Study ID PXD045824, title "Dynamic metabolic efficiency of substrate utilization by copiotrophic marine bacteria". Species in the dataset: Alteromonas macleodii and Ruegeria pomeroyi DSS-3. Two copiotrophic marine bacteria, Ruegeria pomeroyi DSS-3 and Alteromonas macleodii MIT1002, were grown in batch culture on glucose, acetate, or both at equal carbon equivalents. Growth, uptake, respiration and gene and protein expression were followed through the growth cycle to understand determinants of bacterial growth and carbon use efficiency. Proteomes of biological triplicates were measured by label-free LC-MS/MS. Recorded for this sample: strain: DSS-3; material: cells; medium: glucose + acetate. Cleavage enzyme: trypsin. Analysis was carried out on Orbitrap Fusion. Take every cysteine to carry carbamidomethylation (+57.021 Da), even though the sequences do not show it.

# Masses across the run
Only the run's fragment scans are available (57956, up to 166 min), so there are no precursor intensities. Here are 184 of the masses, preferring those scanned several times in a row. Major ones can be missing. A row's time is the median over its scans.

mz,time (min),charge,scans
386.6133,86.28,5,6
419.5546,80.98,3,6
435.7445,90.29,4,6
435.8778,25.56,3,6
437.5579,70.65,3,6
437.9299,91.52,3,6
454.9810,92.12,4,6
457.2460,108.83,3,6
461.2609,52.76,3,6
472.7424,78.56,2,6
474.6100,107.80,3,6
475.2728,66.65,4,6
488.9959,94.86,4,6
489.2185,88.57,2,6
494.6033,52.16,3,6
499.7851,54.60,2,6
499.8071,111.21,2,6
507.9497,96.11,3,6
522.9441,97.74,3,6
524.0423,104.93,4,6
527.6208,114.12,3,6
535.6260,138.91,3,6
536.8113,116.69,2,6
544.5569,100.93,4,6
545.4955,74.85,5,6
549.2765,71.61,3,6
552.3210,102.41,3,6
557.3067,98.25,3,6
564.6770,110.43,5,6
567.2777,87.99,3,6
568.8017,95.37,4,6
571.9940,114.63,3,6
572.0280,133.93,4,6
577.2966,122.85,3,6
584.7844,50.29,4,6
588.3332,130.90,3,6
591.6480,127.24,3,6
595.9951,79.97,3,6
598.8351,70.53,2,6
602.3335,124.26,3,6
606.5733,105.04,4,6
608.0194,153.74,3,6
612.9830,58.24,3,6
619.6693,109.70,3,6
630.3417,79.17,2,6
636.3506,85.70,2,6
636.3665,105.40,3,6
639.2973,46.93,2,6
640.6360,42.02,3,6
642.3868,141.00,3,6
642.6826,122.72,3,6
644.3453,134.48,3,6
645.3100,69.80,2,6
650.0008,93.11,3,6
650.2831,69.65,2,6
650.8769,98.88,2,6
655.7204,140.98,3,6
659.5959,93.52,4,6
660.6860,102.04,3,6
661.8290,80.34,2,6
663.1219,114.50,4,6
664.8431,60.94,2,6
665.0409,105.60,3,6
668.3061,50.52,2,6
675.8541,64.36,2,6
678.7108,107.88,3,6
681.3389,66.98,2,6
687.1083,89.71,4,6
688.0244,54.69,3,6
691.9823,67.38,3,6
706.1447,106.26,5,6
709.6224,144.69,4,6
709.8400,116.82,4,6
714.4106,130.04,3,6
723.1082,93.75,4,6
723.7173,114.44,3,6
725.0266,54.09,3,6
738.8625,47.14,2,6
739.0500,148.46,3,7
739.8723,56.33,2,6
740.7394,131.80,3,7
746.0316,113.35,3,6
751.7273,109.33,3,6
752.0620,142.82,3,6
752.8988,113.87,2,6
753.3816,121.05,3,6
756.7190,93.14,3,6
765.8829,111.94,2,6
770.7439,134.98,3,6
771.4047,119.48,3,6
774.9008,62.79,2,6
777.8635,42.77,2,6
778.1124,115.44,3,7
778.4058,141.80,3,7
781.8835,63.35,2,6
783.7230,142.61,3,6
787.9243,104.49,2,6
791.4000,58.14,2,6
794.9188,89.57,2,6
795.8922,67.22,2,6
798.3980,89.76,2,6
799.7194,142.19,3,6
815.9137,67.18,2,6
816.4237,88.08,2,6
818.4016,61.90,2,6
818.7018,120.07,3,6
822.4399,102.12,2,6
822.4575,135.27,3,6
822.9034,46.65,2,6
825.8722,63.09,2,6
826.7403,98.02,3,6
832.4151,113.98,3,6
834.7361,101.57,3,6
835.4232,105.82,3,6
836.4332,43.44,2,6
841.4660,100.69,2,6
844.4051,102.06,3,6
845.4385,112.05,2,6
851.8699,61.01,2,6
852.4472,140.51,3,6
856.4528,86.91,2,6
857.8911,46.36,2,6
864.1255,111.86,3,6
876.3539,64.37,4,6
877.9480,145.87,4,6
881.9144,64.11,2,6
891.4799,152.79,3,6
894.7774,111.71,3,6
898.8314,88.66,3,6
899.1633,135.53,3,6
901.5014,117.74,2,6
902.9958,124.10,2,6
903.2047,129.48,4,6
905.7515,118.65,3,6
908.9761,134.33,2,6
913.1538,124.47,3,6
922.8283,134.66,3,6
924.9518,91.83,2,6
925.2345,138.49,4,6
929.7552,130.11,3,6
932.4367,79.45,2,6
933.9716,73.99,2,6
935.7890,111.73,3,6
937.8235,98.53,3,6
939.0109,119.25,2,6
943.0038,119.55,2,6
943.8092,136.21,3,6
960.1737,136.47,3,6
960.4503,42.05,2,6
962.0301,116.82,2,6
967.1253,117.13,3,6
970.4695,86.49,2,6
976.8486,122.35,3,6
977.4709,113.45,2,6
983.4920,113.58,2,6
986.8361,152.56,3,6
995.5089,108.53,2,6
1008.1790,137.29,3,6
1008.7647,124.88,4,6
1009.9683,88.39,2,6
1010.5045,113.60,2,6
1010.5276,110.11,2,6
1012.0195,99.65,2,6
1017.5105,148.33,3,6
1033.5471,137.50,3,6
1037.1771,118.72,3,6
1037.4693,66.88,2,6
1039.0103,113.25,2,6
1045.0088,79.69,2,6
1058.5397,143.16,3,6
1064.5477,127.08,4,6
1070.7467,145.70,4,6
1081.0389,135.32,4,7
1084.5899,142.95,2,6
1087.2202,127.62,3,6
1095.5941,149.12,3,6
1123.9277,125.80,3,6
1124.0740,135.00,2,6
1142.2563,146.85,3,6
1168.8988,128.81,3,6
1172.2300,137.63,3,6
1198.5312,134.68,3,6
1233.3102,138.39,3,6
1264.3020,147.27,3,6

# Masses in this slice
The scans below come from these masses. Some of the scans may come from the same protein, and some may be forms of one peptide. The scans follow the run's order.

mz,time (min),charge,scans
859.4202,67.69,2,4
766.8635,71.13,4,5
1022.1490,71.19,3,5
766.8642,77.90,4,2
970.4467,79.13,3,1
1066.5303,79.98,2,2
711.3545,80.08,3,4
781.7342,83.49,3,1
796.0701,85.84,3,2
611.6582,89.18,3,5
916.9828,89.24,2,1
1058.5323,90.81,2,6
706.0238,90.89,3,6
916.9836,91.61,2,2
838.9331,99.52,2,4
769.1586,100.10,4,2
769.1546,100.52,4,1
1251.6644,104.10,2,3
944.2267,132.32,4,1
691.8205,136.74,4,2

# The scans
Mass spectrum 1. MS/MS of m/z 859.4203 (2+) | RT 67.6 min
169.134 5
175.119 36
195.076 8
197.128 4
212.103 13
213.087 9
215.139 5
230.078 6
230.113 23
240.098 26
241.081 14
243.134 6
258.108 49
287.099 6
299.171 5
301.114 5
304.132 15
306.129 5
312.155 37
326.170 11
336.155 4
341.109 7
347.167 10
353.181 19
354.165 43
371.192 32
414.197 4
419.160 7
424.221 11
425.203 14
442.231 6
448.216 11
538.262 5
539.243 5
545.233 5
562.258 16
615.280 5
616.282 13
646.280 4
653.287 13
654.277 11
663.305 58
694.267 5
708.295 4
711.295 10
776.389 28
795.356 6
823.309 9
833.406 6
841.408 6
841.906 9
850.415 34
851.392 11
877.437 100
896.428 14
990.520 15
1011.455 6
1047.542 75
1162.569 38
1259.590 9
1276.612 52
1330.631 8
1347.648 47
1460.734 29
Possible identities: {"QELANDGITITNTGDR": "99%"}
Protein: OmpA domain protein (SPO3576, Q5LMI7)
Fragment assignments:
- 175.119: y1
- 197.128: internal-IT-H2O
- 215.139: internal-IT
- 230.078: internal-ND
- 230.113: a2
- 240.098: b2-H2O
- 241.081: b2-NH3
- 243.134: internal-EL
- 258.108: b2
- 287.099: internal-NDG
- 299.171: internal-LAN
- 301.114: internal-AND
- 347.167: y3
- 353.181: b3-H2O
- 354.165: b3-NH3
- 371.192: b3
- 414.197: internal-LAND
- 424.221: b4-H2O
- 425.203: b4-NH3
- 442.231: b4
- 448.216: y4
- 538.262: b5-H2O
- 539.243: b5-NH3
- 545.233: y5-NH3
- 562.258: y5
- 646.280: y6-NH3
- 653.287: b6-H2O
- 654.277: b6-NH3
- 663.305: y6
- 711.295: b7-NH3
- 776.389: y7
- 841.408: b8
- 850.415: precursor-H2O 2+
- 877.437: y8
- 990.520: y9
- 1047.542: y10
- 1162.569: y11
- 1259.590: y12-NH3
- 1276.612: y12
- 1330.631: y13-NH3
- 1347.648: y13
- 1460.734: y14

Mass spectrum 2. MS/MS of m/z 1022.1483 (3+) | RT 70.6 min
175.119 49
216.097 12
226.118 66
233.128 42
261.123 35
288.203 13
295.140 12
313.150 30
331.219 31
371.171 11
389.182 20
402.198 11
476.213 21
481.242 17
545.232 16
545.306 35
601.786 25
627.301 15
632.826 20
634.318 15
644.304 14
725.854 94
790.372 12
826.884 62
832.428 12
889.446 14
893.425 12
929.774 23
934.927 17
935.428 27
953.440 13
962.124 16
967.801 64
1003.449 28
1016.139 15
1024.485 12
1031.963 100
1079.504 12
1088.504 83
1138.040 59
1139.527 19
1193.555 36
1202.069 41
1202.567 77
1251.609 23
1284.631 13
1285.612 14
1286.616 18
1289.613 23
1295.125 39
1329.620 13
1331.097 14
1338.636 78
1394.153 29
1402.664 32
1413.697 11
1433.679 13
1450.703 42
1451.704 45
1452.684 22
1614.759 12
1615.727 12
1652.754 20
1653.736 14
Possible identities: {"YPQSSVQVIGHTDSDGEAAYNQGLSERR": "99%"}
Protein: OmpA domain protein (SPO3576, Q5LMI7)
Fragment assignments:
- 175.119: y1
- 216.097: internal-QS
- 226.118: internal-PQ
- 233.128: a2
- 261.123: b2
- 295.140: internal-PQS-H2O
- 313.150: internal-PQS
- 331.219: y2
- 371.171: b3-H2O
- 389.182: b3
- 402.198: internal-QSSV
- 476.213: b4
- 545.232: b5-H2O
- 632.826: y11 2+
- 644.304: b6-H2O
- 725.854: y13 2+
- 790.372: b7
- 826.884: y15 2+
- 889.446: b8
- 934.927: y17 2+
- 935.428: y17 2+ M+1
- 967.801: y27 3+
- 1003.449: y18 2+
- 1016.139: precursor-H2O 3+
- 1031.963: y19 2+
- 1079.504: y20-H2O 2+
- 1088.504: y20 2+
- 1138.040: y21 2+
- 1193.555: y22-NH3 2+
- 1202.069: y22 2+
- 1202.567: y22 2+ M+1
- 1251.609: y23 2+
- 1286.616: y24-NH3 2+
- 1295.125: y24 2+
- 1329.620: y25-H2O 2+
- 1338.636: y25 2+
- 1394.153: y26-NH3 2+
- 1402.664: y26 2+
- 1433.679: y13-NH3
- 1450.703: y13
- 1451.704: y13 M+1
- 1652.754: y15
- 1653.736: b16-H2O

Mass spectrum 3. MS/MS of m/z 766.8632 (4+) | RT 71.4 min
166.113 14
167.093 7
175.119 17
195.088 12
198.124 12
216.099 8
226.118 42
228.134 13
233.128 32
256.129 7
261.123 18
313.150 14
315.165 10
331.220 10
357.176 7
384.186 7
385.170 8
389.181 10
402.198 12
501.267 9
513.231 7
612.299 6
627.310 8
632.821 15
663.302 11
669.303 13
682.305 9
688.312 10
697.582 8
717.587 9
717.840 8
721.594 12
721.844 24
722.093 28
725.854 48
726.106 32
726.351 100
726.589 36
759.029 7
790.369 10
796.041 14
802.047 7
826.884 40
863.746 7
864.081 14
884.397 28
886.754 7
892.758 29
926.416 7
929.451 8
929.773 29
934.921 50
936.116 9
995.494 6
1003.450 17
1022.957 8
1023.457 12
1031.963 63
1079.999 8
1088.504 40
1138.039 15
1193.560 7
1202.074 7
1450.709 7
The same neutral mass as scan 2, at another charge. Recurring here: that scan's y13 2+, y15 2+, y17 2+, y18 2+, y19 2+, y20 2+, y21 2+ and y22 2+.
Possible identities: {"YPQSSVQVIGHTDSDGEAAYNQGLSERR": "99%"}
Protein: OmpA domain protein (SPO3576, Q5LMI7)
Fragment assignments:
- 166.113: y2 2+
- 167.093: internal-GH-CO
- 175.119: y1
- 195.088: internal-GH
- 198.124: internal-PQ-CO
- 216.099: internal-QS
- 226.118: internal-PQ
- 228.134: internal-VQ
- 233.128: a2
- 261.123: b2
- 313.150: internal-PQS
- 315.165: internal-SVQ
- 331.220: y2
- 389.181: b3
- 402.198: internal-QSSV
- 627.310: internal-PQSSVQ
- 632.821: y11 2+
- 669.303: y18 3+
- 688.312: y19 3+
- 725.854: y13 2+
- 759.029: y21 3+
- 790.369: b7
- 826.884: y15 2+
- 863.746: y24 3+
- 864.081: y24 3+ M+1
- 884.397: y16 2+
- 892.758: y25 3+
- 926.416: y17-NH3 2+
- 934.921: y17 2+
- 1003.450: y18 2+
- 1022.957: y19-H2O 2+
- 1023.457: y19-NH3 2+
- 1031.963: y19 2+
- 1079.999: y20-NH3 2+
- 1088.504: y20 2+
- 1138.039: y21 2+
- 1193.560: y22-NH3 2+
- 1202.074: y22 2+
- 1450.709: y13

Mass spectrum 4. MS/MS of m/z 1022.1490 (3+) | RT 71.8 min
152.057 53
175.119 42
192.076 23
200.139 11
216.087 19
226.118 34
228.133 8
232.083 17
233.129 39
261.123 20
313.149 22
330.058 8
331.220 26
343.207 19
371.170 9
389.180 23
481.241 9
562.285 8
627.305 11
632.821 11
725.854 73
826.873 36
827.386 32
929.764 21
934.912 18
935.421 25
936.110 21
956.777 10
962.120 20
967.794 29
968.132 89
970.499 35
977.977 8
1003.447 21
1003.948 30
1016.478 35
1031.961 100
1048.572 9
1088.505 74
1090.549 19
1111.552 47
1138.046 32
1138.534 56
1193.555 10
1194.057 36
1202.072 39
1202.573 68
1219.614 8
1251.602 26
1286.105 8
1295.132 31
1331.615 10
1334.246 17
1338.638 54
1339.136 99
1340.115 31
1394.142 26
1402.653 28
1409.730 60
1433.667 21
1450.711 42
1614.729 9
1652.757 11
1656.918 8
The same neutral mass as scan 3, in a different charge state and at about the same time. Recurring here: scan 3's y13 2+, y15 2+, y17 2+, y18 2+, y19 2+, y20 2+, y21 2+ and y22 2+.
Possible identities: {"YPQSSVQVIGHTDSDGEAAYNQGLSERR": "99%"}
Protein: OmpA domain protein (SPO3576, Q5LMI7)
Fragment assignments:
- 175.119: y1
- 200.139: internal-VQ-CO
- 226.118: internal-PQ
- 228.133: internal-VQ
- 233.129: a2
- 261.123: b2
- 313.149: internal-PQS
- 331.220: y2
- 371.170: b3-H2O
- 389.180: b3
- 627.305: internal-PQSSVQ
- 632.821: y11 2+
- 725.854: y13 2+
- 826.873: y15 2+
- 827.386: b16-H2O 2+
- 934.912: y17 2+
- 935.421: y17 2+ M+1
- 967.794: y27 3+
- 968.132: y27 3+ M+1
- 1003.447: y18 2+
- 1003.948: y18 2+ M+1
- 1016.478: precursor-NH3 3+
- 1031.961: y19 2+
- 1088.505: y20 2+
- 1138.046: y21 2+
- 1193.555: y22-NH3 2+
- 1202.072: y22 2+
- 1202.573: y22 2+ M+1
- 1251.602: y23 2+
- 1286.105: y24-H2O 2+
- 1295.132: y24 2+
- 1338.638: y25 2+
- 1339.136: y25 2+ M+1
- 1394.142: y26-NH3 2+
- 1402.653: y26 2+
- 1433.667: y13-NH3
- 1450.711: y13
- 1614.729: b15
- 1652.757: y15

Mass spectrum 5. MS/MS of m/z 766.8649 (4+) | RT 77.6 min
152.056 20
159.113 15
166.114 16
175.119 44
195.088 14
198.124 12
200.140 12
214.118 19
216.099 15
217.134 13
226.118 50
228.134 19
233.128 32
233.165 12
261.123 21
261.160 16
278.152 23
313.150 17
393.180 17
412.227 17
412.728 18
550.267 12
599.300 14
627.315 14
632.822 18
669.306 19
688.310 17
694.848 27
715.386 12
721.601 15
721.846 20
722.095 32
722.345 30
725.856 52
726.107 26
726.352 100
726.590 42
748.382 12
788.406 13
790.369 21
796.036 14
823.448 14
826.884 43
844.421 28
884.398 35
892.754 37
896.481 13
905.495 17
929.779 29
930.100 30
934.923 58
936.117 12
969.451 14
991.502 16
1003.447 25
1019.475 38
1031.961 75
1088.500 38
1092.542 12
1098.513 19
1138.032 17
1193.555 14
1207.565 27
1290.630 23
The same neutral mass as scan 4, in a different charge state, but 6 min later. Shared peaks include scan 4's y11 2+, y13 2+, y15 2+, y17 2+, y18 2+, y19 2+, y20 2+ and y21 2+.
Possible identities: {"YPQSSVQVIGHTDSDGEAAYNQGLSERR": "90%"}
Protein: OmpA domain protein (SPO3576, Q5LMI7)
Fragment assignments:
- 166.114: y2 2+
- 175.119: y1
- 233.128: a2
- 261.123: b2
- 313.150: internal-PQS
- 632.822: y11 2+
- 669.306: y18 3+
- 688.310: y19 3+
- 725.856: y13 2+
- 790.369: b7
- 826.884: y15 2+
- 884.398: y16 2+
- 892.754: y25 3+
- 934.923: y17 2+
- 1003.447: y18 2+
- 1031.961: y19 2+
- 1088.500: y20 2+
- 1138.032: y21 2+
- 1193.555: y22-NH3 2+

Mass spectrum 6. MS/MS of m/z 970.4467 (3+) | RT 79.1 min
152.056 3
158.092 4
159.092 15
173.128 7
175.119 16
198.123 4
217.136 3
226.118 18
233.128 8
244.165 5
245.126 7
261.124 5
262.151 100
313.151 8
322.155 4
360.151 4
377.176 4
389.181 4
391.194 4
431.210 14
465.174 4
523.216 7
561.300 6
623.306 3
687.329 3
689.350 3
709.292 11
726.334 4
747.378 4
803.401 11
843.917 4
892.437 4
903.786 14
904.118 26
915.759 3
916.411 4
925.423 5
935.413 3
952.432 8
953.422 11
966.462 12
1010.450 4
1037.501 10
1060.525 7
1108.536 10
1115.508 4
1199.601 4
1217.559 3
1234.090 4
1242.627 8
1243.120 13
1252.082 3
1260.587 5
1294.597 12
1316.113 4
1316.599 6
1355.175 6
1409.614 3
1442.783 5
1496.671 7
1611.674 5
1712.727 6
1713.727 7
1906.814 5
Possible identities: {"YPQSSVQVIGHTDSDGEAAYNQGLSER picked at isotope +1": "60%", "YPQSSVQ(+0.98)VIGHTDSDGEAAYNQGLSER": "25%"}
Protein: OmpA domain protein (SPO3576, Q5LMI7)
Fragment assignments, assuming the first:
- 158.092: y1-NH3
- 175.119: y1
- 233.128: a2
- 261.124: b2
- 313.151: internal-PQS
- 389.181: b3
- 391.194: y3
- 561.300: y5
- 689.350: y6
- 803.401: y7
- 915.759: y26 3+
- 966.462: y8
- 1010.450: y19 2+
- 1037.501: y9
- 1108.536: y10
- 1115.508: y21-NH3 2+
- 1252.082: y24-NH3 2+
- 1260.587: y24 2+
- 1294.597: y12
- 1316.113: y25-NH3 2+
- 1409.614: y13
- 1496.671: y14
- 1611.674: y15
- 1712.727: y16
- 1713.727: y16 M+1
- 1906.814: y18

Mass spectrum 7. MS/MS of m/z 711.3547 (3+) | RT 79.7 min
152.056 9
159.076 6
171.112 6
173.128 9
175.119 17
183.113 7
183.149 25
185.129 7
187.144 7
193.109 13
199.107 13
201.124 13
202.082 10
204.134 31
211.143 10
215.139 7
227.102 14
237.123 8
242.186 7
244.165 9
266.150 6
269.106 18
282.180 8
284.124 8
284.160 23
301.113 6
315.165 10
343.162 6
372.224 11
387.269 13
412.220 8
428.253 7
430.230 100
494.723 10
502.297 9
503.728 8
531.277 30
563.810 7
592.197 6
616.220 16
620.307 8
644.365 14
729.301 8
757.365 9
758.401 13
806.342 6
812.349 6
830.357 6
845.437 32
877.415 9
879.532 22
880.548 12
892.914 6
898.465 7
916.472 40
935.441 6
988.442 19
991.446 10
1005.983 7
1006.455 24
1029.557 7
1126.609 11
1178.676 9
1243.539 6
Possible identities: {"ISTLGM(+15.99)GENSPIASNLTPEGK": "99%"}
Protein: OmpA domain protein (SPO3576, Q5LMI7)
Fragment assignments:
- 159.076: internal-AS
- 171.112: internal-LG
- 173.128: a2
- 183.113: b2-H2O
- 183.149: internal-PI-CO
- 185.129: internal-IA
- 187.144: internal-TL-CO
- 199.107: internal-TP
- 201.124: b2
- 202.082: internal-NS
- 204.134: y2
- 211.143: internal-PI
- 215.139: internal-TL
- 227.102: internal-PE
- 282.180: internal-PIA
- 284.124: internal-PEG
- 284.160: b3-H2O
- 301.113: internal-GEN
- 315.165: y3-H2O
- 412.220: y4-H2O
- 430.230: y4
- 531.277: y5
- 563.810: y11 2+
- 644.365: y6
- 758.401: y7
- 845.437: y8
- 898.465: y9-H2O
- 916.472: y9
- 988.442: b10-H2O
- 1006.455: b10
- 1029.557: y10
- 1126.609: y11

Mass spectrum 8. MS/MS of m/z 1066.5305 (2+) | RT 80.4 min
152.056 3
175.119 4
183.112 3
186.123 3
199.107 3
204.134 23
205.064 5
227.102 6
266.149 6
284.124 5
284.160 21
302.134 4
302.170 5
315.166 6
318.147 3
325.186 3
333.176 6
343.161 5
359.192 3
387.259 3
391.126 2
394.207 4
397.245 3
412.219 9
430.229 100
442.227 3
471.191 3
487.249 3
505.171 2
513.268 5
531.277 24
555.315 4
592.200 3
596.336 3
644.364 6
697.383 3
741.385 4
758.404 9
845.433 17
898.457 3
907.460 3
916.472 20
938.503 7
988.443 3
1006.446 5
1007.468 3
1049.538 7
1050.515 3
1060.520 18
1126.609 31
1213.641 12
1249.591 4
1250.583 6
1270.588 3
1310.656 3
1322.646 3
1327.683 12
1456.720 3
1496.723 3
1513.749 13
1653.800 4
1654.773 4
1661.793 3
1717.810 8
Same neutral mass as scan 7, at another charge. Shared peaks include that scan's y2, y4, y5, y6, y7, y8, y9 and y11.
Possible identities: {"ISTLGM(+15.99)GENSPIASNLTPEGK": "99%"}
Protein: OmpA domain protein (SPO3576, Q5LMI7)
Fragment assignments:
- 183.112: b2-H2O
- 186.123: y2-H2O
- 199.107: internal-TP
- 204.134: y2
- 205.064: internal-GM(+15.99)
- 227.102: internal-PE
- 284.124: internal-PEG
- 284.160: b3-H2O
- 302.170: b3
- 315.166: y3-H2O
- 318.147: internal-LGM(+15.99)
- 333.176: y3
- 359.192: internal-STLG
- 391.126: internal-GM(+15.99)GE
- 397.245: b4-H2O
- 412.219: y4-H2O
- 430.229: y4
- 513.268: y5-H2O
- 531.277: y5
- 555.315: b6-CH4SO
- 596.336: internal-PIASNL
- 644.364: y6
- 758.404: y7
- 845.433: y8
- 898.457: y9-H2O
- 916.472: y9
- 988.443: b10-H2O
- 1006.446: b10
- 1126.609: y11
- 1213.641: y12
- 1270.588: b13-NH3
- 1310.656: y13-NH3
- 1327.683: y13
- 1456.720: y14
- 1496.723: y15-NH3
- 1513.749: y15
- 1653.800: y17-CH4SO
- 1717.810: y17

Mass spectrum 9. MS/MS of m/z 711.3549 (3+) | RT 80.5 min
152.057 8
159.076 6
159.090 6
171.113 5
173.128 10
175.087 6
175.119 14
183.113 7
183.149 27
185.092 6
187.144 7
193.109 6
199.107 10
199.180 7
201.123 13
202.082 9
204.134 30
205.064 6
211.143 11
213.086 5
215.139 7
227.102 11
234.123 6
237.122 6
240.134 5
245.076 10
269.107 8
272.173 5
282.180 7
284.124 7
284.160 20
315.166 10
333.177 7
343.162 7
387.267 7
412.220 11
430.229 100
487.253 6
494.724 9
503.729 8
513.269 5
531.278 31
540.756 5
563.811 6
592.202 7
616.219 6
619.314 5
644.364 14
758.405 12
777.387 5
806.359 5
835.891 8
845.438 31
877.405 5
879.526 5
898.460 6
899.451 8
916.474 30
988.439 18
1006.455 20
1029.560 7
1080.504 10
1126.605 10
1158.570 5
The same precursor as scan 7. Recurring here: scan 7's y5, y6, y7, y8, y9, y10, y11 and y11 2+.
Possible identities: {"ISTLGM(+15.99)GENSPIASNLTPEGK": "99%"}
Protein: OmpA domain protein (SPO3576, Q5LMI7)
Fragment assignments:
- 159.076: internal-AS
- 171.113: internal-LG
- 173.128: a2
- 183.113: b2-H2O
- 183.149: internal-PI-CO
- 185.092: internal-SP
- 187.144: internal-TL-CO
- 199.107: internal-TP
- 201.123: b2
- 202.082: internal-NS
- 204.134: y2
- 205.064: internal-GM(+15.99)
- 211.143: internal-PI
- 215.139: internal-TL
- 227.102: internal-PE
- 282.180: internal-PIA
- 284.124: internal-PEG
- 284.160: b3-H2O
- 315.166: y3-H2O
- 333.177: y3
- 412.220: y4-H2O
- 430.229: y4
- 513.269: y5-H2O
- 531.278: y5
- 563.811: y11 2+
- 619.314: b6
- 644.364: y6
- 758.405: y7
- 845.438: y8
- 898.460: y9-H2O
- 899.451: y9-NH3
- 916.474: y9
- 988.439: b10-H2O
- 1006.455: b10
- 1029.560: y10
- 1126.605: y11

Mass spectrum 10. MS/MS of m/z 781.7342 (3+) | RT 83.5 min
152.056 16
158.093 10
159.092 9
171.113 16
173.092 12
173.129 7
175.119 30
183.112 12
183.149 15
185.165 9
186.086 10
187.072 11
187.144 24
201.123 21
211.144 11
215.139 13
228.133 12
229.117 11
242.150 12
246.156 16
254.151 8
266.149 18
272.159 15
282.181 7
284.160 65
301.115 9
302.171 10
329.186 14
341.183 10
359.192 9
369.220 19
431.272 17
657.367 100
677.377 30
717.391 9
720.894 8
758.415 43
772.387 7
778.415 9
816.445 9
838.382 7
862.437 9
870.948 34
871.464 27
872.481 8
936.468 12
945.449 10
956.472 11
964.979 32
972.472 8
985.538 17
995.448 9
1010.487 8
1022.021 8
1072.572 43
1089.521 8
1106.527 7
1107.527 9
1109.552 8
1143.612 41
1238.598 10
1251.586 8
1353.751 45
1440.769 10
Possible identities: {"ISTLGMGENSPIASNLTPEGKAR": "99%"}
Protein: OmpA domain protein (SPO3576, Q5LMI7)
Fragment assignments:
- 158.093: y1-NH3
- 171.113: internal-LG
- 173.129: a2
- 175.119: y1
- 183.112: b2-H2O
- 183.149: internal-PI-CO
- 187.072: internal-GE
- 187.144: internal-TL-CO
- 201.123: b2
- 211.144: internal-PI
- 215.139: internal-TL
- 228.133: internal-NL
- 246.156: y2
- 254.151: internal-TLG-H2O
- 272.159: internal-TLG
- 282.181: internal-PIA
- 284.160: b3-H2O
- 301.115: internal-GEN
- 302.171: b3
- 329.186: y6 2+
- 359.192: internal-STLG
- 431.272: y4
- 657.367: y6
- 677.377: y13 2+
- 720.894: y14 2+
- 758.415: y7
- 862.437: y17-NH3 2+
- 870.948: y17 2+
- 936.468: y18 2+
- 956.472: y19-NH3 2+
- 964.979: y19 2+
- 985.538: y9
- 1072.572: y10
- 1143.612: y11
- 1353.751: y13
- 1440.769: y14

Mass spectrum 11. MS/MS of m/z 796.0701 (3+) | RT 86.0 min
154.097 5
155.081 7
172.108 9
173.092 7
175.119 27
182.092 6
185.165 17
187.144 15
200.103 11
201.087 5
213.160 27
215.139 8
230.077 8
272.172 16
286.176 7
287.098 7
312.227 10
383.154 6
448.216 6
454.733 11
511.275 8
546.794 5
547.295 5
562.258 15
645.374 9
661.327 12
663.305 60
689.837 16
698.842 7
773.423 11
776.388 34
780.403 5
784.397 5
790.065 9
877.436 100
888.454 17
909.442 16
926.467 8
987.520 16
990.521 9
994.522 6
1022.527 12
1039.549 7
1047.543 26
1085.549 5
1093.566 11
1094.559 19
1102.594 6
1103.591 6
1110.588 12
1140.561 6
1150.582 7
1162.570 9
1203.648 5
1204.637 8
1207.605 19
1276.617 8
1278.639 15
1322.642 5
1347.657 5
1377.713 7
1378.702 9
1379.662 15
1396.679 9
Against scan 1, this peptide measures about 668.36 Da heavier. Recurring here: that scan's y6, y7, y8, y9, y10, y11, y12 and y13. Shifted by that mass: that scan's b2 to 926.467 (b8 here), b3 to 1039.549 (b9 here), b4 to 1110.588 (b10 here).
Possible identities: {"QAAELRQELANDGITITNTGDR": "99%"}
Protein: OmpA domain protein (SPO3576, Q5LMI7)
Fragment assignments:
- 172.108: a2
- 173.092: internal-AE-CO
- 175.119: y1
- 182.092: b2-H2O
- 187.144: internal-IT-CO
- 200.103: b2
- 201.087: internal-AE
- 215.139: internal-IT
- 230.077: internal-ND
- 287.098: internal-NDG
- 383.154: b4-NH3
- 448.216: y4
- 454.733: b8-H2O 2+
- 511.275: b9-H2O 2+
- 546.794: b10-H2O 2+
- 547.295: b10-H2O 2+ M+1
- 562.258: y5
- 661.327: b12-H2O 2+
- 663.305: y6
- 689.837: b13-H2O 2+
- 698.842: b13 2+
- 776.388: y7
- 780.403: b7-NH3
- 790.065: precursor-H2O 3+
- 877.436: y8
- 909.442: b8-NH3
- 926.467: b8
- 990.521: y9
- 1022.527: b9-NH3
- 1039.549: b9
- 1047.543: y10
- 1085.549: y20-NH3 2+
- 1093.566: b10-NH3
- 1110.588: b10
- 1162.570: y11
- 1207.605: b11-NH3
- 1276.617: y12
- 1322.642: b12-NH3
- 1347.657: y13
- 1379.662: b13-NH3
- 1396.679: b13
Further peaks fit a co-eluting peptide: LVVAGYVDQGGSGIVR/2 at m/z 795.43, with b2 213.160, b3 312.227, y8 773.423, y9 888.454, y10 987.520, y11 1150.582, y13 1278.639, y14 1377.713

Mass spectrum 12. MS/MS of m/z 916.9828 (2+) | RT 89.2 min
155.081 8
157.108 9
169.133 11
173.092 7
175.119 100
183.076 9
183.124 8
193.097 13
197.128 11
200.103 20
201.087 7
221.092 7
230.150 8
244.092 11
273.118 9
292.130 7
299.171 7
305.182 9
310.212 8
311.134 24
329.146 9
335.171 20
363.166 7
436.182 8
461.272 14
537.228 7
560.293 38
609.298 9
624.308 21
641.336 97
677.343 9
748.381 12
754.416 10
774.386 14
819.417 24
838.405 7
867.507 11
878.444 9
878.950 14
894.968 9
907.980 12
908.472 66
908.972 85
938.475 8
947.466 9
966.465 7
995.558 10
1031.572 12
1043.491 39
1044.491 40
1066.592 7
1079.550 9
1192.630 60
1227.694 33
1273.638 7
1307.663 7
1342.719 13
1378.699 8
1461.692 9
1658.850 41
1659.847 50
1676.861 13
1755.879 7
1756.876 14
Possible identities: {"RAGAVADILQAGGVTYDR": "99%"}
Protein: OmpA domain protein (SPO3576, Q5LMI7)
Fragment assignments:
- 157.108: y1-H2O
- 175.119: y1
- 273.118: y2-NH3
- 299.171: internal-AGAV
- 436.182: y3-NH3
- 537.228: y4-NH3
- 624.308: b7-NH3
- 641.336: b7
- 754.416: b8
- 838.405: y8
- 867.507: b9
- 907.980: precursor-H2O 2+
- 908.472: precursor-NH3 2+
- 908.972: precursor-NH3 2+ M+1
- 966.465: y9
- 995.558: b10
- 1066.592: b11
- 1079.550: y10
- 1192.630: y11
- 1307.663: y12
- 1378.699: y13
- 1658.850: b17
- 1659.847: y17-NH3
- 1676.861: y17
Further peaks fit a co-eluting peptide: AAGYQDPVLVAATDGVGTK/2 at m/z 916.97, with b3 200.103, y3 305.182, b4 363.166, y5 461.272, y7 677.343, y8 748.381, y9 819.417, y11 1031.572, y13 1227.694, y14 1342.719

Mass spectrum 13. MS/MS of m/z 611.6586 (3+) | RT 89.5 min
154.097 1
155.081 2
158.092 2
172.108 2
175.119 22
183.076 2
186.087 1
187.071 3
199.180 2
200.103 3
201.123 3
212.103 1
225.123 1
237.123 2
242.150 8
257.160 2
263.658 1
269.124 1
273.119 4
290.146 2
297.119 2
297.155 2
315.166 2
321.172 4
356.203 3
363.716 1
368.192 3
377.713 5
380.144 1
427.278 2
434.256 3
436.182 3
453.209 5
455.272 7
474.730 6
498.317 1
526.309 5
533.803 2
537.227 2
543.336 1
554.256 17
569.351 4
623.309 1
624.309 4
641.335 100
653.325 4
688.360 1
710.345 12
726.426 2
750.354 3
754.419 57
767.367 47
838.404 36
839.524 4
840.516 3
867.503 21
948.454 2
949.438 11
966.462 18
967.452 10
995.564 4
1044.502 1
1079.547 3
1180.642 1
The same neutral mass as scan 12, in a different charge state and at about the same time. Recurring here: scan 12's b7, b8, b9, b10, y1, y8, y9 and y10.
Possible identities: {"RAGAVADILQAGGVTYDR": "99%"}
Protein: OmpA domain protein (SPO3576, Q5LMI7)
Fragment assignments:
- 158.092: y1-NH3
- 172.108: internal-QA-CO
- 175.119: y1
- 186.087: internal-AGG
- 187.071: internal-AD
- 200.103: internal-QA
- 201.123: internal-VT
- 242.150: internal-LQ
- 263.658: b6 2+
- 273.119: y2-NH3
- 290.146: y2
- 315.166: internal-GGVT
- 321.172: b7 2+
- 356.203: b4
- 377.713: b8 2+
- 380.144: internal-TYD
- 427.278: a5
- 434.256: b9 2+
- 436.182: y3-NH3
- 453.209: y3
- 455.272: b5
- 474.730: y9-H2O 2+
- 498.317: a6
- 526.309: b6
- 533.803: b11 2+
- 537.227: y4-NH3
- 554.256: y4
- 624.309: b7-NH3
- 641.335: b7
- 653.325: y5
- 710.345: y6
- 726.426: a8
- 754.419: b8
- 767.367: y7
- 838.404: y8
- 867.503: b9
- 948.454: y9-H2O
- 949.438: y9-NH3
- 966.462: y9
- 995.564: b10
- 1079.547: y10
- 1180.642: b13

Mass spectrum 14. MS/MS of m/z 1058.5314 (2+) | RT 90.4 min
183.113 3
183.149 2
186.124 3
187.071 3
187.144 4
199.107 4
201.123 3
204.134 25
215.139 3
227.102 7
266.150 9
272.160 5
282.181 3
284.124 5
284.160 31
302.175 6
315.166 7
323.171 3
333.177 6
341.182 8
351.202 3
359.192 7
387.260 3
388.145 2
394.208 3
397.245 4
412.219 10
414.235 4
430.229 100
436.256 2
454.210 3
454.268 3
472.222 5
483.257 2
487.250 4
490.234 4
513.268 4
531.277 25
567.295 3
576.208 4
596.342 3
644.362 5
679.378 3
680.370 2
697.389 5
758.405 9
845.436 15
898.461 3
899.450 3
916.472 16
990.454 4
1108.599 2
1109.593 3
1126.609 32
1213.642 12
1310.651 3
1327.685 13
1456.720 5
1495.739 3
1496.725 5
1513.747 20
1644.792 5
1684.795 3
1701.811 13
Against scan 7, the neutral mass is about 15.99 Da lighter. Shared peaks include that scan's y2, y4, y5, y6, y7, y8, y9 and y11. Moved by the same mass: that scan's b10 to 990.454.
Possible identities: {"ISTLGMGENSPIASNLTPEGK": "99%"}
Protein: OmpA domain protein (SPO3576, Q5LMI7)
Fragment assignments:
- 183.113: b2-H2O
- 186.124: y2-H2O
- 187.071: internal-GE
- 187.144: internal-TL-CO
- 199.107: internal-TP
- 201.123: b2
- 204.134: y2
- 215.139: internal-TL
- 227.102: internal-PE
- 272.160: internal-TLG
- 282.181: internal-PIA
- 284.124: internal-PEG
- 284.160: b3-H2O
- 302.175: b3
- 315.166: y3-H2O
- 333.177: y3
- 359.192: internal-STLG
- 388.145: internal-GENS
- 397.245: b4-H2O
- 412.219: y4-H2O
- 430.229: y4
- 454.268: b5-H2O
- 483.257: internal-PIASN
- 513.268: y5-H2O
- 531.277: y5
- 596.342: internal-PIASNL
- 644.362: y6
- 758.405: y7
- 845.436: y8
- 898.461: y9-H2O
- 899.450: y9-NH3
- 916.472: y9
- 990.454: b10
- 1108.599: y11-H2O
- 1109.593: y11-NH3
- 1126.609: y11
- 1213.642: y12
- 1310.651: y13-NH3
- 1327.685: y13
- 1456.720: y14
- 1495.739: y15-H2O
- 1496.725: y15-NH3
- 1513.747: y15
- 1644.792: y16
- 1684.795: y17-NH3
- 1701.811: y17

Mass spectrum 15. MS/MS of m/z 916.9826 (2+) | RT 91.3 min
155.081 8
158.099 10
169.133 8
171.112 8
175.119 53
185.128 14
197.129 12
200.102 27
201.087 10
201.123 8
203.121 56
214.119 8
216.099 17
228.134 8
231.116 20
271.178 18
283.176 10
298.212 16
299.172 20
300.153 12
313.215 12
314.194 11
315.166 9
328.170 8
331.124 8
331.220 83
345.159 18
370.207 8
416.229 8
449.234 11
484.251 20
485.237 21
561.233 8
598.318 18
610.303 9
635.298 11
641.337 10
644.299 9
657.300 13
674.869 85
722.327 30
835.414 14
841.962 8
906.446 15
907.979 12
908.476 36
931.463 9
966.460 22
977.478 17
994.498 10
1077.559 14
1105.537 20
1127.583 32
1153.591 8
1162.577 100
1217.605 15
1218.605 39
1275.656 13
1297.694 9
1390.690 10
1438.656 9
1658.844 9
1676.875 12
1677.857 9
Possible identities: no confident match
Several fragments fit a peptide of similar m/z: MVGGVTPGKGGMEHLGLPVFNSVHEAK/3 at m/z 916.80, with b2 231.116, b4 345.159, y4 484.251, y8 931.463, y10 1127.583, y12 1297.694, y15 1676.875

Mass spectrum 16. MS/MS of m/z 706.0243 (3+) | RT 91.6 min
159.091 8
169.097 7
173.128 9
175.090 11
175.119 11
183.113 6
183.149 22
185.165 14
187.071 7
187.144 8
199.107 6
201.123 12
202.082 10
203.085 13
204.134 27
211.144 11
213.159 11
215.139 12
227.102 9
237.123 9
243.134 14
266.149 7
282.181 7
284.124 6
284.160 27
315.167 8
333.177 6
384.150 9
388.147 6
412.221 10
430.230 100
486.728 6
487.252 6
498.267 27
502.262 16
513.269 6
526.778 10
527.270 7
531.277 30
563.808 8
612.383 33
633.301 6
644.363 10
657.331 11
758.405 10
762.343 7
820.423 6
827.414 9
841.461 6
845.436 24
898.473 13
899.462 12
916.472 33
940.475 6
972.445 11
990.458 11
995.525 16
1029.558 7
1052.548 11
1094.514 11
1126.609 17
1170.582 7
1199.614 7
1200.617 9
Same neutral mass as scan 14, at another charge. The peaks in common include scan 14's y3, y4, y5, y6, y7, y8, y9 and y11.
Possible identities: {"ISTLGMGENSPIASNLTPEGK": "99%"}
Protein: OmpA domain protein (SPO3576, Q5LMI7)
Fragment assignments:
- 173.128: a2
- 183.113: b2-H2O
- 183.149: internal-PI-CO
- 187.071: internal-GE
- 187.144: internal-TL-CO
- 199.107: internal-TP
- 201.123: b2
- 202.082: internal-NS
- 204.134: y2
- 211.144: internal-PI
- 215.139: internal-TL
- 227.102: internal-PE
- 282.181: internal-PIA
- 284.124: internal-PEG
- 284.160: b3-H2O
- 315.167: y3-H2O
- 333.177: y3
- 388.147: internal-GENS
- 412.221: y4-H2O
- 430.230: y4
- 513.269: y5-H2O
- 531.277: y5
- 563.808: y11 2+
- 644.363: y6
- 758.405: y7
- 845.436: y8
- 916.472: y9
- 972.445: b10-H2O
- 990.458: b10
- 1029.558: y10
- 1126.609: y11

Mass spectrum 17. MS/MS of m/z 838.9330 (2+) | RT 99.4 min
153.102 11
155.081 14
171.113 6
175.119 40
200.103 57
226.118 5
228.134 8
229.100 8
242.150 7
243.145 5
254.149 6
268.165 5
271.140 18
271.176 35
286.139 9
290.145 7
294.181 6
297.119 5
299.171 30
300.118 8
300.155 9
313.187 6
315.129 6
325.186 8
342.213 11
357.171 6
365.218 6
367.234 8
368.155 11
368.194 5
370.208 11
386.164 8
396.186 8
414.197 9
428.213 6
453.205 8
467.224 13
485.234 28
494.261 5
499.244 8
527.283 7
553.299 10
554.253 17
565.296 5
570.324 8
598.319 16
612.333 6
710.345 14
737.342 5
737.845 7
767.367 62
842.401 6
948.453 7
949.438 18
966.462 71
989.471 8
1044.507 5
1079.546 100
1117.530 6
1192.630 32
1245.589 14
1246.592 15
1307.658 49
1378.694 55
Relative to scan 12, this peptide measures about 156.10 Da lighter. Recurring here: that scan's y1, y9, y10, y11, y12 and y13. Moved by the same mass: that scan's b7 to 485.234 (b6 here), b8 to 598.319 (b7 here).
Possible identities: {"AGAVADILQAGGVTYDR": "99%"}
Protein: OmpA domain protein (SPO3576, Q5LMI7)
Fragment assignments:
- 171.113: internal-AV
- 175.119: y1
- 200.103: b3
- 228.134: internal-GAV
- 242.150: internal-LQ
- 271.176: a4
- 286.139: internal-VAD
- 290.145: y2
- 299.171: b4
- 300.155: internal-ADI
- 313.187: internal-LQA
- 342.213: a5
- 370.208: b5
- 453.205: y3
- 467.224: b6-H2O
- 485.234: b6
- 554.253: y4
- 570.324: a7
- 598.319: b7
- 710.345: y6
- 767.367: y7
- 948.453: y9-H2O
- 949.438: y9-NH3
- 966.462: y9
- 1079.546: y10
- 1192.630: y11
- 1307.658: y12
- 1378.694: y13
Further peaks fit a co-eluting peptide: SDPMGAQFNYAEAFK/2 at m/z 838.37, with y2 294.181, b3 300.118, y3 365.218, y4 494.261, y5 565.296, y7 842.401, y8 989.471, y9 1117.530, y11 1245.589

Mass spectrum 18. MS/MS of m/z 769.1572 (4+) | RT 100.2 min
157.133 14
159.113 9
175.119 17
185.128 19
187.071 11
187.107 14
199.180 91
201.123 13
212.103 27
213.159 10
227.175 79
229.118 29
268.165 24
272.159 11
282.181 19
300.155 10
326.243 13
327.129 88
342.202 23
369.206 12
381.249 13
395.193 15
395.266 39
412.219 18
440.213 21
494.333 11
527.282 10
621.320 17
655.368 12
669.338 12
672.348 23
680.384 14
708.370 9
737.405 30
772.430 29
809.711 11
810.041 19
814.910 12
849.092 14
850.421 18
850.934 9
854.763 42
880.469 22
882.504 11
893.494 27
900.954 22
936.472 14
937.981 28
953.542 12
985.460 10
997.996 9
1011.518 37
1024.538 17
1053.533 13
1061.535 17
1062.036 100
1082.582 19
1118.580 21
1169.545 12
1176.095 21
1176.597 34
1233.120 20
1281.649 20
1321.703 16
Possible identities: {"LIVSVPNDITFDTDSSTVRPGLRSDLQK": "90%"}
Protein: OmpA domain protein (SPO3576, Q5LMI7)
Fragment assignments:
- 159.113: internal-VS-CO
- 187.107: internal-VS
- 199.180: a2
- 201.123: internal-TV
- 212.103: internal-PN
- 213.159: internal-IV
- 227.175: b2
- 229.118: internal-DI
- 268.165: internal-PGL
- 326.243: b3
- 327.129: internal-PND
- 395.266: b4-H2O
- 440.213: internal-PNDI
- 494.333: b5-H2O
- 772.430: y14 2+
- 854.763: y23 3+
- 880.469: y16 2+
- 937.981: y17 2+
- 1011.518: y18 2+
- 1053.533: y19-NH3 2+
- 1062.036: y19 2+
- 1118.580: y20 2+
- 1176.095: y21 2+
- 1176.597: y21 2+ M+1
- 1233.120: y22 2+
- 1281.649: y23 2+

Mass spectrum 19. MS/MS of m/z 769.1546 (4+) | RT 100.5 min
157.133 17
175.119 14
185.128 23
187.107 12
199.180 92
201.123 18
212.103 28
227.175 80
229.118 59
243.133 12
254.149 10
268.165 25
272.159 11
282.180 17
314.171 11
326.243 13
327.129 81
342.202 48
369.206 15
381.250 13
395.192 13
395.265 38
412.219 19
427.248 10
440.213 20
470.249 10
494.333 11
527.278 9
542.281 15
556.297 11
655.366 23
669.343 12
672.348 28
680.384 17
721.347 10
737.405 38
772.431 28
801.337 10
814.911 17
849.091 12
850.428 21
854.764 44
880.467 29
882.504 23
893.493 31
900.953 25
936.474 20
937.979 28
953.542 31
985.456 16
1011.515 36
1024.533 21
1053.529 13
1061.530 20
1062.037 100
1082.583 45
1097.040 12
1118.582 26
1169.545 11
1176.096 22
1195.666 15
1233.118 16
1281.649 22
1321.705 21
The same precursor as scan 18 and at about the same time. Recurring here: that scan's y17 2+, y18 2+, y19 2+, y20 2+, y21 2+, y22 2+, y23 2+ and y23 3+.
Possible identities: {"LIVSVPNDITFDTDSSTVRPGLRSDLQK": "90%"}
Protein: OmpA domain protein (SPO3576, Q5LMI7)
Fragment assignments:
- 199.180: a2
- 227.175: b2
- 268.165: internal-PGL
- 326.243: b3
- 327.129: internal-PND
- 395.265: b4-H2O
- 440.213: internal-PNDI
- 494.333: b5-H2O
- 772.431: y14 2+
- 854.764: y23 3+
- 880.467: y16 2+
- 937.979: y17 2+
- 1011.515: y18 2+
- 1053.529: y19-NH3 2+
- 1062.037: y19 2+
- 1118.582: y20 2+
- 1176.096: y21 2+
- 1233.118: y22 2+
- 1281.649: y23 2+

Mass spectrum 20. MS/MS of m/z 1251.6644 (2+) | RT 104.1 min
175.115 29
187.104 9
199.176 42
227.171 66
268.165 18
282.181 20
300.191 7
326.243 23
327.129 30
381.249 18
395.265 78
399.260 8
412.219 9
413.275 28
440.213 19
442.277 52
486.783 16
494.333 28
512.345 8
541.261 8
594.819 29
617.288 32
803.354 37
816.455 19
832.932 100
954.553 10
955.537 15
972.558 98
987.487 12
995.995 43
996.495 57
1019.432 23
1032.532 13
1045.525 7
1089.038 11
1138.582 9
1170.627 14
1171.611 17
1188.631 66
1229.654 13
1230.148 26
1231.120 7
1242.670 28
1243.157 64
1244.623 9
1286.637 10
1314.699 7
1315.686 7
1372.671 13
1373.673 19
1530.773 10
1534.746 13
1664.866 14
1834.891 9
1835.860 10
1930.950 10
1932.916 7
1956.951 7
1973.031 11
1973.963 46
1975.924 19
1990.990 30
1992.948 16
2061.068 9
Compared with scan 19, this peptide measures about 571.28 Da lighter. Recurring here: that scan's b3. Moved by the same mass, divided by the ion's charge: scan 19's y16 2+ to 594.819 (y11 2+ here), y20 2+ to 832.932 (y15 2+ here), y23 2+ to 995.995 (y18 2+ here).
Possible identities: {"LIVSVPNDITFDTDSSTVRPGLR": "90%"}
Protein: OmpA domain protein (SPO3576, Q5LMI7)
Fragment assignments:
- 268.165: internal-PGL
- 282.181: internal-IVS-H2O
- 300.191: internal-IVS
- 326.243: b3
- 327.129: internal-PND
- 395.265: b4-H2O
- 399.260: internal-IVSV
- 413.275: b4
- 440.213: internal-PNDI
- 442.277: y4
- 494.333: b5-H2O
- 512.345: b5
- 541.261: internal-PNDIT
- 594.819: y11 2+
- 832.932: y15 2+
- 954.553: y9-H2O
- 955.537: y9-NH3
- 972.558: y9
- 987.487: y18-NH3 2+
- 995.995: y18 2+
- 996.495: y18 2+ M+1
- 1045.525: y19 2+
- 1089.038: y20 2+
- 1138.582: y21 2+
- 1170.627: y11-H2O
- 1171.611: y11-NH3
- 1188.631: y11
- 1242.670: precursor-H2O 2+
- 1243.157: precursor-NH3 2+
- 1286.637: y12-NH3
- 1314.699: b12
- 1530.773: b14
- 1534.746: y14-NH3
- 1664.866: y15
- 1973.963: y18-NH3
- 1990.990: y18
- 2061.068: b19

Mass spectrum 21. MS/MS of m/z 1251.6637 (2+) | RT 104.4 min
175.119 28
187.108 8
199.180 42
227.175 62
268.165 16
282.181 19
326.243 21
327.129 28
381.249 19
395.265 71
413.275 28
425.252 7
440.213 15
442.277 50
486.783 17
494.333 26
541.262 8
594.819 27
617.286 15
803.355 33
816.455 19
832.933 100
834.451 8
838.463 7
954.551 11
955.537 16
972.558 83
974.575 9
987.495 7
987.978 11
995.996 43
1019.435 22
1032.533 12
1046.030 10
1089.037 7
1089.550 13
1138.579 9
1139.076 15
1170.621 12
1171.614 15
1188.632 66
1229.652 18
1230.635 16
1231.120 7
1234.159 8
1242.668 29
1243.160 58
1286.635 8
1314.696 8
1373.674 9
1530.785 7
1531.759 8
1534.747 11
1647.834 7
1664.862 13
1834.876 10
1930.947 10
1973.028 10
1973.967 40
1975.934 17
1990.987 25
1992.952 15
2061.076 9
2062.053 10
Same precursor as scan 20 and at about the same time. The peaks in common include that scan's y11, y11 2+, y15, y15 2+, y18, y18 2+, y20 2+ and y21 2+.
Possible identities: {"LIVSVPNDITFDTDSSTVRPGLR": "90%"}
Protein: OmpA domain protein (SPO3576, Q5LMI7)
Fragment assignments:
- 175.119: y1
- 187.108: internal-VS
- 199.180: a2
- 227.175: b2
- 268.165: internal-PGL
- 326.243: b3
- 327.129: internal-PND
- 395.265: b4-H2O
- 413.275: b4
- 425.252: y4-NH3
- 440.213: internal-PNDI
- 442.277: y4
- 494.333: b5-H2O
- 541.262: internal-PNDIT
- 594.819: y11 2+
- 832.933: y15 2+
- 838.463: b8
- 954.551: y9-H2O
- 955.537: y9-NH3
- 972.558: y9
- 995.996: y18 2+
- 1089.037: y20 2+
- 1138.579: y21 2+
- 1139.076: y21 2+ M+1
- 1170.621: y11-H2O
- 1171.614: y11-NH3
- 1188.632: y11
- 1242.668: precursor-H2O 2+
- 1243.160: precursor-NH3 2+
- 1286.635: y12-NH3
- 1314.696: b12
- 1534.747: y14-NH3
- 1647.834: y15-NH3
- 1664.862: y15
- 1973.967: y18-NH3
- 1990.987: y18

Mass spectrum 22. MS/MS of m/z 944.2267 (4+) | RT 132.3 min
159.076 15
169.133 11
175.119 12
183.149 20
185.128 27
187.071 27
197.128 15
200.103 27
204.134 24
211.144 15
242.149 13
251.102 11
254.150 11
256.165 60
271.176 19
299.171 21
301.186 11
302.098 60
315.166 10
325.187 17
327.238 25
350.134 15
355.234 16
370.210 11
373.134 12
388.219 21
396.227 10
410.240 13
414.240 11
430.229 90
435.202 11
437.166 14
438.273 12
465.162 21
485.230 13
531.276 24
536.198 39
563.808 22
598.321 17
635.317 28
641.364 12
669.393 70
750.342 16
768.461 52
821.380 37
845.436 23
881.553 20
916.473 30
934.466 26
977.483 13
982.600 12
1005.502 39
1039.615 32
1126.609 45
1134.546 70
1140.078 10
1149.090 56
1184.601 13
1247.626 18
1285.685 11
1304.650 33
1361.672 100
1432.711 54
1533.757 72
Relative to scan 16, this peptide measures about 1657.83 Da heavier. Shared peaks include that scan's y2, y4, y5, y8, y9, y11 and y11 2+.
Possible identities: {"AGAVADILQAGGVTYDRISTLGMGENSPIASNLTPEGK": "90%"}
Protein: OmpA domain protein (SPO3576, Q5LMI7)
Fragment assignments:
- 200.103: b3
- 204.134: y2
- 242.149: internal-AVA
- 271.176: a4
- 299.171: b4
- 315.166: y3-H2O
- 370.210: b5
- 430.229: y4
- 485.230: b6
- 531.276: y5
- 563.808: y11 2+
- 598.321: b7
- 845.436: y8
- 916.473: y9
- 1126.609: y11
- 1432.711: y28 2+
Further peaks fit a co-eluting peptide: IAAVTAGGIEALADTVMER/2 at m/z 944.49, with y1 175.119, b2 185.128, b3 256.165, b4 355.234, y3 435.202, y5 635.317, b8 641.364, y6 750.342, y7 821.380, y8 934.466, y9 1005.502, y10 1134.546, y11 1247.626, y12 1304.650, y13 1361.672, y15 1533.757

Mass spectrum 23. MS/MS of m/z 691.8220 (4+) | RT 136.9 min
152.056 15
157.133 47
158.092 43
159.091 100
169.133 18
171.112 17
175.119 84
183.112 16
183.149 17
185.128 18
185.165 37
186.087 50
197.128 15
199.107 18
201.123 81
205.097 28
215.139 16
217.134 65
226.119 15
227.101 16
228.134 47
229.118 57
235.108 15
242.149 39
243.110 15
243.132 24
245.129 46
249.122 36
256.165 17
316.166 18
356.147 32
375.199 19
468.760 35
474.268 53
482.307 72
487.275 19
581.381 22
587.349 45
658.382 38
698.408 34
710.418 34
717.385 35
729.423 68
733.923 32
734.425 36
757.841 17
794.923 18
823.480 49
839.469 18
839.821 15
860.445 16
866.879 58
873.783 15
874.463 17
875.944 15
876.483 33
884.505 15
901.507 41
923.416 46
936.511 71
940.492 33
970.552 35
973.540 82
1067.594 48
Possible identities: unidentified

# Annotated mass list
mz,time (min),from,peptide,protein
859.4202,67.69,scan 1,QELANDGITITNTGDR,OmpA domain protein (Q5LMI7)
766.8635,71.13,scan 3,YPQSSVQVIGHTDSDGEAAYNQGLSERR,OmpA domain protein (Q5LMI7)
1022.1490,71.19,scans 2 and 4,YPQSSVQVIGHTDSDGEAAYNQGLSERR,OmpA domain protein (Q5LMI7)
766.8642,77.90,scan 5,YPQSSVQVIGHTDSDGEAAYNQGLSERR,OmpA domain protein (Q5LMI7)
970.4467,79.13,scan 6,YPQSSVQVIGHTDSDGEAAYNQGLSER picked at isotope +1 (uncertain),OmpA domain protein (Q5LMI7)
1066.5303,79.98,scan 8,ISTLGM(+15.99)GENSPIASNLTPEGK,OmpA domain protein (Q5LMI7)
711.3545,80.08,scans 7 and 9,ISTLGM(+15.99)GENSPIASNLTPEGK,OmpA domain protein (Q5LMI7)
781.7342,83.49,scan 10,ISTLGMGENSPIASNLTPEGKAR,OmpA domain protein (Q5LMI7)
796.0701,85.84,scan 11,QAAELRQELANDGITITNTGDR,OmpA domain protein (Q5LMI7)
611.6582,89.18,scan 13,RAGAVADILQAGGVTYDR,OmpA domain protein (Q5LMI7)
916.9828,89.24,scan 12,RAGAVADILQAGGVTYDR,OmpA domain protein (Q5LMI7)
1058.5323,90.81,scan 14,ISTLGMGENSPIASNLTPEGK,OmpA domain protein (Q5LMI7)
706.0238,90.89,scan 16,ISTLGMGENSPIASNLTPEGK,OmpA domain protein (Q5LMI7)
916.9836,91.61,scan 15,not assigned,-
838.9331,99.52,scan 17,AGAVADILQAGGVTYDR,OmpA domain protein (Q5LMI7)
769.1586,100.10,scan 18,LIVSVPNDITFDTDSSTVRPGLRSDLQK,OmpA domain protein (Q5LMI7)
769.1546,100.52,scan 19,LIVSVPNDITFDTDSSTVRPGLRSDLQK,OmpA domain protein (Q5LMI7)
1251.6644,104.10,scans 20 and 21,LIVSVPNDITFDTDSSTVRPGLR,OmpA domain protein (Q5LMI7)
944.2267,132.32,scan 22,AGAVADILQAGGVTYDRISTLGMGENSPIASNLTPEGK,OmpA domain protein (Q5LMI7)
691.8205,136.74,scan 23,not assigned,-

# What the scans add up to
- Scans 1, 2, 3, 4, 5, 6, 7, 8, 9, 10, 11, 12, 13, 14, 16, 17, 18, 19, 20, 21 and 22: 11 peptides of OmpA domain protein (SPO3576, Q5LMI7). These scans cover residues 85-134 and 142-209 of its 221 residues.